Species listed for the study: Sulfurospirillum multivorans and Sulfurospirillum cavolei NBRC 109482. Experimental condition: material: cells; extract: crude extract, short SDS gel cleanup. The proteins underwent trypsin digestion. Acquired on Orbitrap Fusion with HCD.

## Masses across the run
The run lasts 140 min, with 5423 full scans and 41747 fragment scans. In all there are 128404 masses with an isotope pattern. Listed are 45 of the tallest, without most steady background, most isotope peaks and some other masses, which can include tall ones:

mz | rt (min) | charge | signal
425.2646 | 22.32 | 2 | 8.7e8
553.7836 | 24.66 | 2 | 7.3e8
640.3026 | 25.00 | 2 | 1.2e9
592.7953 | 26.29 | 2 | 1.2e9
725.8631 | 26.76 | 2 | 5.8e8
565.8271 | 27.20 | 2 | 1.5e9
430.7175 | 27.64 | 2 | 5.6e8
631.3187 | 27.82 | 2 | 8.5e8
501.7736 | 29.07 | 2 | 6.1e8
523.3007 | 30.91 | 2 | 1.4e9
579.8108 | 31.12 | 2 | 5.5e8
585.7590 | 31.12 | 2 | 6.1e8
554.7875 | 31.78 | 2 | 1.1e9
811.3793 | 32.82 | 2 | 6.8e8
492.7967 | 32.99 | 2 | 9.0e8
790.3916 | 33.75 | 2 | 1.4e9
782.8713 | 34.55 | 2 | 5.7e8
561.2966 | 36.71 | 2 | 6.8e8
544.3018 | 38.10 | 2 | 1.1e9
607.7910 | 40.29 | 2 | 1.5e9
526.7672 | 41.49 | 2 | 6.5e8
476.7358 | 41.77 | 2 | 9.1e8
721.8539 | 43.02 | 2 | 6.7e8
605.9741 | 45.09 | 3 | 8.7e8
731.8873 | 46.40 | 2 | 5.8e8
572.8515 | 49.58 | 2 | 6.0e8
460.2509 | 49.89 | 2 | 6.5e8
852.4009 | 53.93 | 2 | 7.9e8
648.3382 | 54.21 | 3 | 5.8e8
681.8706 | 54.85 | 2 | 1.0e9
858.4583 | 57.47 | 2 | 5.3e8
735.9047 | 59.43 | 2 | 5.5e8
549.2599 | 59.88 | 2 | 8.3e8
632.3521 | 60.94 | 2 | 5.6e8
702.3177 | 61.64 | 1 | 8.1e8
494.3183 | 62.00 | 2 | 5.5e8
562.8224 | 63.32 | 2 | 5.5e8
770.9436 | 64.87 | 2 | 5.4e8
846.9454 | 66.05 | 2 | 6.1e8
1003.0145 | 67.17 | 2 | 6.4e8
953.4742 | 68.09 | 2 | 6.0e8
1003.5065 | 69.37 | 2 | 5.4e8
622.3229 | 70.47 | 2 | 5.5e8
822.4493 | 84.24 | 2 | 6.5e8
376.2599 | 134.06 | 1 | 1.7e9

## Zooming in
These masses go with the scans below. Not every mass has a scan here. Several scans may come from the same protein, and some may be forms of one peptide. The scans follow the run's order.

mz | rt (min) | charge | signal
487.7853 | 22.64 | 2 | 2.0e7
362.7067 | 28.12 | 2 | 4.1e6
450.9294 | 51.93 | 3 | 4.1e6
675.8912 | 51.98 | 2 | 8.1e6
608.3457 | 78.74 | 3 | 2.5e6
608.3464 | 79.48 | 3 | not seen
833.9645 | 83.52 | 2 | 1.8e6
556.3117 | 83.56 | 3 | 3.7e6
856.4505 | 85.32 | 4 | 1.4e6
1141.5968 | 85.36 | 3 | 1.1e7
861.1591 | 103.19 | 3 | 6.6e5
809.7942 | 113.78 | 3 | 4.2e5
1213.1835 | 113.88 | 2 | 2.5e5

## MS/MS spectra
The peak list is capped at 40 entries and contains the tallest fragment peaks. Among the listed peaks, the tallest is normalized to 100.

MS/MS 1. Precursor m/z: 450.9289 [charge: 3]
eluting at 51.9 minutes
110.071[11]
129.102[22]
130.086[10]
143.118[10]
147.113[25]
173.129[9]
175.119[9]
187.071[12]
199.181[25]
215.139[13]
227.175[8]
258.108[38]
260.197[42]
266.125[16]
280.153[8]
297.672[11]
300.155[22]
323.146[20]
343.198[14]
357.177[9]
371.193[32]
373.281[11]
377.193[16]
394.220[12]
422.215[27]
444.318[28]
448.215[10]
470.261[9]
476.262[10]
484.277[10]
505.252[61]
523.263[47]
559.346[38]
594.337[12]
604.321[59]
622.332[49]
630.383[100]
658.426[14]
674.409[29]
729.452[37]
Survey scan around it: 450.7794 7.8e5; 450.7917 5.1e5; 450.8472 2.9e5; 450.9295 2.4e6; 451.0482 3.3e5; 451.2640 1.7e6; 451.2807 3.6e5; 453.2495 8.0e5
Peptide matches:
#1 GAHGVTVVADALLK: near certain
Fragment matches: y6 at 630.383, b6-H2O at 505.252, b7-H2O at 604.321, b7 at 622.332, b6 at 523.263, y2 at 260.197, y5 at 559.346, internal ADA at 258.108, y7 at 729.452, internal ADAL at 371.193, y4 at 444.318, b5 at 422.215, internal LL-CO at 199.181, y1 at 147.113, y1-H2O at 129.102, internal DAL at 300.155, b4 at 323.146, b3 at 266.125, internal AD at 187.071, a7 at 594.337, a5 at 394.220, y3 at 373.281, immonium H at 110.071, y1-NH3 at 130.086, internal VADA at 357.177, internal LL at 227.175

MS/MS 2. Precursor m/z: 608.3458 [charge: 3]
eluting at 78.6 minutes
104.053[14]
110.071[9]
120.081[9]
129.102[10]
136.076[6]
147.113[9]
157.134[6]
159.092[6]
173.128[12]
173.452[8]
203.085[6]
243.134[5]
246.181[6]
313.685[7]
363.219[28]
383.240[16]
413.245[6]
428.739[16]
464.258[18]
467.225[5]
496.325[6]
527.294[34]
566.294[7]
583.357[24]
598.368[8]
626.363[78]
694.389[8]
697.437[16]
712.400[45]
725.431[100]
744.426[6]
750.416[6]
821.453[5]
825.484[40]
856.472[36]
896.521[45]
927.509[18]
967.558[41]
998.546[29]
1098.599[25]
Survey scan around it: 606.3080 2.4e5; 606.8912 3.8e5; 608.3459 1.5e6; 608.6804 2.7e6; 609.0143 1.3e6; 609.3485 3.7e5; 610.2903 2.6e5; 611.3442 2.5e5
Peptide matches:
#1 RAGIEVVMAALESLHVK: near certain
Fragment matches: b7 at 725.431, b6 at 626.363, y6 at 712.400, y8 at 896.521, y9 at 967.558, y7 at 825.484, b8 at 856.472, b5 at 527.294, b10 at 998.546, b7 2+ at 363.219, y10 at 1098.599, y5 at 583.357, b9 2+ at 464.258, b9 at 927.509, b8 2+ at 428.739, a7 at 697.437, y3 at 383.240, immonium M at 104.053, y1-H2O at 129.102, y1 at 147.113, immonium H at 110.071, y6-H2O at 694.389, a6 at 598.368, b6 2+ at 313.685, y7 2+ at 413.245, y4 at 496.325, internal MA at 203.085, y2 at 246.181, internal ESLH at 467.225, internal IE at 243.134

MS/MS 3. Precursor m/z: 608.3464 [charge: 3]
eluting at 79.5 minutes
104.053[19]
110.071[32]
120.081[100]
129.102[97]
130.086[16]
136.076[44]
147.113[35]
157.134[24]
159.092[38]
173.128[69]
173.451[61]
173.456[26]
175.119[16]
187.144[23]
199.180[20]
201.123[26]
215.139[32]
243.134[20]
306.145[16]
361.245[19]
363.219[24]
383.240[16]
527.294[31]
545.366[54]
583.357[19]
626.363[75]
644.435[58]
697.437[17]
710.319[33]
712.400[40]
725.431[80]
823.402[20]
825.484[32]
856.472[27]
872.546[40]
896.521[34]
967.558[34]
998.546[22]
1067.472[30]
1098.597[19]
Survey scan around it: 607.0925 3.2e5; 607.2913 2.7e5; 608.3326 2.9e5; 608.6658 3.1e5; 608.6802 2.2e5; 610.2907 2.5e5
The same precursor as scan 2. The peaks in common include that scan's y1, y3, y5, y6, y7, y8, y9 and y10.
Peptide matches:
#1 RAGIEVVMAALESLHVK: near certain
Fragment matches: y1-H2O at 129.102, b7 at 725.431, b6 at 626.363, y6 at 712.400, y1 at 147.113, y8 at 896.521, y9 at 967.558, immonium H at 110.071, y7 at 825.484, b5 at 527.294, b8 at 856.472, b7 2+ at 363.219, b10 at 998.546, immonium M at 104.053, y10 at 1098.597, y5 at 583.357, a7 at 697.437, y1-NH3 at 130.086, y3 at 383.240

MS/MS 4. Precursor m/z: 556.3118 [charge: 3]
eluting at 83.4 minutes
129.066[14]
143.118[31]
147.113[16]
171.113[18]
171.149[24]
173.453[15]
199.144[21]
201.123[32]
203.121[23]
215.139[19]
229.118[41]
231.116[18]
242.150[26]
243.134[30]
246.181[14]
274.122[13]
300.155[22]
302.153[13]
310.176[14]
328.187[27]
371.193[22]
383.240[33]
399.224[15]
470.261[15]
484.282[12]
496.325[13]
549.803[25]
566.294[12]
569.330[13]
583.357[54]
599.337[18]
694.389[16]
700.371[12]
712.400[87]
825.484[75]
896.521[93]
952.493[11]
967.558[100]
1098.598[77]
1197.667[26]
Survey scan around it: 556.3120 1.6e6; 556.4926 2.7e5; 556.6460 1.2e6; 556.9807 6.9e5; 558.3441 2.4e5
Relative to scan 2, the neutral mass is about 156.10 Da lighter. Recurring here: that scan's y3, y4, y5, y6, y7, y8, y9 and y10. Moved by the same mass: scan 2's b5 to 371.193 (b4 here), b6 to 470.261 (b5 here), b7 to 569.330 (b6 here), b8 to 700.371 (b7 here).
Peptide matches:
#1 AGIEVVMAALESLHVK: near certain
Fragment matches: y9 at 967.558, y8 at 896.521, y6 at 712.400, y10 at 1098.598, y7 at 825.484, y5 at 583.357, internal EV at 229.118, y3 at 383.240, internal SL at 201.123, internal GI-CO at 143.118, internal IE at 243.134, internal EVV at 328.187, b3 at 242.150, y11 at 1197.667, y10 2+ at 549.803, internal VV-CO at 171.149, internal VM-CO at 203.121, internal GIE at 300.155, b4 at 371.193, internal VV at 199.144, internal IE-CO at 215.139, y11 2+ at 599.337, internal GI at 171.113, internal VM at 231.116, y1 at 147.113, y6-H2O at 694.389, internal GIEV at 399.224, b5 at 470.261, internal EVV-H2O at 310.176, b2 at 129.066, y2 at 246.181, internal MAA at 274.122, internal VMA at 302.153, b6 at 569.330, y4 at 496.325, y9 2+ at 484.282, b7 at 700.371

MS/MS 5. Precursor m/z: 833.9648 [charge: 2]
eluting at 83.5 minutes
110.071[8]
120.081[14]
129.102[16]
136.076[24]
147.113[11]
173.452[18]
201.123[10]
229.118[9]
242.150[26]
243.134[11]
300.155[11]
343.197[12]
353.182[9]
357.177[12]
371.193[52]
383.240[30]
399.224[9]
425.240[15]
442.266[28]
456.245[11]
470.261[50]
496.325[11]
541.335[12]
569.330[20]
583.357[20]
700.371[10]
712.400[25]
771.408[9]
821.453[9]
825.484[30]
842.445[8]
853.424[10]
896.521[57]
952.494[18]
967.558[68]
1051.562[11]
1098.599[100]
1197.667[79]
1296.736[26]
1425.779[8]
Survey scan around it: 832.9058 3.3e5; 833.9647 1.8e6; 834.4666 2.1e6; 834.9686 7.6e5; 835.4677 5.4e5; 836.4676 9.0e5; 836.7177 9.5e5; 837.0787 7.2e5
The same neutral mass as scan 4, in a different charge state and at about the same time. Recurring here: scan 4's y4, y5, y6, y7, y8, y9, y10 and y11.
Peptide matches:
#1 AGIEVVMAALESLHVK: near certain
Fragment matches: y10 at 1098.599, y11 at 1197.667, y9 at 967.558, y8 at 896.521, b4 at 371.193, b5 at 470.261, y7 at 825.484, y3 at 383.240, a5 at 442.266, y12 at 1296.736, b3 at 242.150, y6 at 712.400, y5 at 583.357, b6 at 569.330, y1-H2O at 129.102, a4 at 343.197, a6 at 541.335, internal IE at 243.134, internal GIE at 300.155, y1 at 147.113, y4 at 496.325, b7 at 700.371, internal SL at 201.123, internal EV at 229.118, b8 at 771.408, b4-H2O at 353.182, internal GIEV at 399.224, immonium H at 110.071, y13 at 1425.779, b9 at 842.445

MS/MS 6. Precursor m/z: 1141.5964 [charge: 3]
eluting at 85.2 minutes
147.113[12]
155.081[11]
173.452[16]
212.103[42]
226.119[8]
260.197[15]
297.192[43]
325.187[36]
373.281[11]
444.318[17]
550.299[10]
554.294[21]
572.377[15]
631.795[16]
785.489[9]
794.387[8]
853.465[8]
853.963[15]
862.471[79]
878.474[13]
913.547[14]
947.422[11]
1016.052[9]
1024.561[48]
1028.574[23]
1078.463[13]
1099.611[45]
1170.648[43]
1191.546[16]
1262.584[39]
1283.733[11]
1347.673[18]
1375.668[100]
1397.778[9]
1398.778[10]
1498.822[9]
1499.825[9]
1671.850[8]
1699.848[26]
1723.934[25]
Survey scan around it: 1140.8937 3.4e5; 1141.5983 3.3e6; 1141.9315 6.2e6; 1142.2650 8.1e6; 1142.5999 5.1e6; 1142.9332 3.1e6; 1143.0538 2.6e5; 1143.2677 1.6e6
Peptide matches:
#1 ELDGNRFDMIALPGGLPGATNLAADQNVQALLK: near certain
Fragment matches: b12 at 1375.668, y17 2+ at 862.471, y21 2+ at 1024.561, y10 at 1099.611, y11 at 1170.648, internal PGG at 212.103, b11 at 1262.584, internal LPGG at 325.187, b16 at 1699.848, y17 at 1723.934, y9 at 1028.574, internal PGATNL at 554.294, a12 at 1347.673, y4 at 444.318, b11 2+ at 631.795, b10 at 1191.546, y2 at 260.197, y5 at 572.377, y17-NH3 2+ at 853.963, y8 at 913.547, b9 at 1078.463, y1 at 147.113, internal PG at 155.081, y3 at 373.281, y12 at 1283.733, b8 at 947.422, y13 isotope at 1398.778, y7 at 785.489, y21-NH3 2+ at 1016.052, y14 isotope at 1499.825, y14 at 1498.822, y13 at 1397.778, a16 at 1671.850, internal PGA at 226.119, y17-H2O 2+ at 853.465

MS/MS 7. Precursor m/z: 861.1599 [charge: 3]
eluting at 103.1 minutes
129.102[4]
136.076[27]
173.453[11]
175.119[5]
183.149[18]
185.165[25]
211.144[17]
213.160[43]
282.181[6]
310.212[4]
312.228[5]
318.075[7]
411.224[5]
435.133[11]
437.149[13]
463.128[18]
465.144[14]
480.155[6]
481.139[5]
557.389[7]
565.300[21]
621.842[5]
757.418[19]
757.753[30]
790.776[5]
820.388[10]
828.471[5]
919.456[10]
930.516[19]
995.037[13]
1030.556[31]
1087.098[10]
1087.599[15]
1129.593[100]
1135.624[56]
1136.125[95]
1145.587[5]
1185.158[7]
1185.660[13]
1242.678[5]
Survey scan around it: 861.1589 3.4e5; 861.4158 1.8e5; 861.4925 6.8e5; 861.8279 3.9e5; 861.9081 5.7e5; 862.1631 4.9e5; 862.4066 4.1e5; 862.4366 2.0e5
Peptide matches:
#1 VIVPLAEGFEEIEALSIVDILRR: very likely
Fragment matches: y20 2+ isotope at 1136.125, y20 2+ at 1135.624, b2 at 213.160, y18 2+ at 1030.556, y20 3+ isotope at 757.753, a2 at 185.165, y20 3+ at 757.418, y16 2+ at 930.516, y19 2+ isotope at 1087.599, y17 2+ at 995.037, y21 2+ isotope at 1185.660, y19 2+ at 1087.098, y4 at 557.389, y21 2+ at 1185.158, internal PLA at 282.181, b3 at 312.228, internal PLAE at 411.224, y1 at 175.119, y14 2+ at 828.471, internal IVP at 310.212

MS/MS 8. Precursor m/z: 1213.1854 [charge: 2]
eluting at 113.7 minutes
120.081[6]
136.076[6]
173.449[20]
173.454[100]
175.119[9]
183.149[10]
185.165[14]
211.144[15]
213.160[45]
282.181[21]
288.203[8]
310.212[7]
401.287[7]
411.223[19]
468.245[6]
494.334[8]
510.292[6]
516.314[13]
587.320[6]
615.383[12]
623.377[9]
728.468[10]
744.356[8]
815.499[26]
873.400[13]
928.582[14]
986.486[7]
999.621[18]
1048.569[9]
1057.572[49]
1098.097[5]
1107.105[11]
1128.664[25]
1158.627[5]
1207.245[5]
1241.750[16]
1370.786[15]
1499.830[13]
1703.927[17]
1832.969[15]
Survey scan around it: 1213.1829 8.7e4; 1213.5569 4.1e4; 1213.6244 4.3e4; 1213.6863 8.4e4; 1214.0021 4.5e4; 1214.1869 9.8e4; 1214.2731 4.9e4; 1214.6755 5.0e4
Compared with scan 7, the neutral mass is about 156.10 Da lighter. Shared peaks include scan 7's b2 and y1. Shifted by that mass, divided by the ion's charge: that scan's y4 to 401.287 (y3 here), y20 2+ to 1057.572 (y19 2+ here), y21 2+ to 1107.105 (y20 2+ here).
Peptide matches:
#1 VIVPLAEGFEEIEALSIVDILR: near certain
Fragment matches: y19 2+ at 1057.572, b2 at 213.160, y7 at 815.499, y10 at 1128.664, internal PLA at 282.181, internal PLAE at 411.223, y9 at 999.621, y15 at 1703.927, y11 at 1241.750, internal PL at 211.144, y16 at 1832.969, y12 at 1370.786, a2 at 185.165, y8 at 928.582, y4 at 516.314, y13 at 1499.830, y5 at 615.383, y20 2+ at 1107.105, internal PL-CO at 183.149, y6 at 728.468, y1 at 175.119, y19-H2O 2+ at 1048.569, y2 at 288.203, y3 at 401.287, internal IVP at 310.212, immonium F at 120.081, internal PLAEG at 468.245, y20-H2O 2+ at 1098.097

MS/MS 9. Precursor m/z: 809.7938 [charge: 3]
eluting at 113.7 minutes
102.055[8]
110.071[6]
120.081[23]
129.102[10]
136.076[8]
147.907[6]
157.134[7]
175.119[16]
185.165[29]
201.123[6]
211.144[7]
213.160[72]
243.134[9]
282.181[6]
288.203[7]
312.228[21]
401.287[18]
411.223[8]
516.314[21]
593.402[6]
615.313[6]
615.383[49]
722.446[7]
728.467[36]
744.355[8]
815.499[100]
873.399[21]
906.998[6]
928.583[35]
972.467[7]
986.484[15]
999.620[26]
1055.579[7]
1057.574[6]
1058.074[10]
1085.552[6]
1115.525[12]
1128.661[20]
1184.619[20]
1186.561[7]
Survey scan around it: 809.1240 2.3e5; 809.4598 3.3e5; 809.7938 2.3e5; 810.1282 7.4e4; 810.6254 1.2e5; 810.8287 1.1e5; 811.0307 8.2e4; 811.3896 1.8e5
Peptide matches:
#1 VIVPLAEGFEEIEALSIVDILR via the M+2 peak: near certain
Fragment matches: y7 at 815.499, b2 at 213.160, y5 at 615.383, y6 at 728.467, y8 at 928.583, a2 at 185.165, y9 at 999.620, immonium F at 120.081, b3 at 312.228, y4 at 516.314, y10 at 1128.661, b11 at 1184.619, y3 at 401.287, y1 at 175.119, y19 2+ isotope at 1058.074, internal EI at 243.134, internal PLAE at 411.223, immonium E at 102.055, y2 at 288.203, internal PL at 211.144, b7 at 722.446, b10 at 1055.579, b6 at 593.402, internal LS at 201.123, internal PLAEGF at 615.313, internal PLA at 282.181, y19 2+ at 1057.574

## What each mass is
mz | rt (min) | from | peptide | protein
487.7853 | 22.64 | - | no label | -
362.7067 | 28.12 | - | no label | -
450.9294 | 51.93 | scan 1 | GAHGVTVVADALLK | YajL-like protein (A0AA86ALP7)
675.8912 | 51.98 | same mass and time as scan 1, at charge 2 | GAHGVTVVADALLK | YajL-like protein (A0AA86ALP7)
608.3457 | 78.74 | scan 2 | RAGIEVVMAALESLHVK | YajL-like protein (A0AA86ALP7)
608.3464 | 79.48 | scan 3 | RAGIEVVMAALESLHVK | YajL-like protein (A0AA86ALP7)
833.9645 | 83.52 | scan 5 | AGIEVVMAALESLHVK | YajL-like protein (A0AA86ALP7)
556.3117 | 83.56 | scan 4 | AGIEVVMAALESLHVK | YajL-like protein (A0AA86ALP7)
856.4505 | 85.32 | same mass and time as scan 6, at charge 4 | ELDGNRFDMIALPGGLPGATNLAADQNVQALLK | YajL-like protein (A0AA86ALP7)
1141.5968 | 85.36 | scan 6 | ELDGNRFDMIALPGGLPGATNLAADQNVQALLK | YajL-like protein (A0AA86ALP7)
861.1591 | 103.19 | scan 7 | VIVPLAEGFEEIEALSIVDILRR | YajL-like protein (A0AA86ALP7)
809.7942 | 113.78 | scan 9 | VIVPLAEGFEEIEALSIVDILR via the M+2 peak | YajL-like protein (A0AA86ALP7)
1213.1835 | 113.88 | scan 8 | VIVPLAEGFEEIEALSIVDILR | YajL-like protein (A0AA86ALP7)

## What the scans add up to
- Scans 1, 2, 3, 4, 5, 6, 7, 8 and 9: 6 peptides of YajL-like protein (SMUL_0809, A0AA86ALP7). These scans cover residues 5-90 of its 182 residues.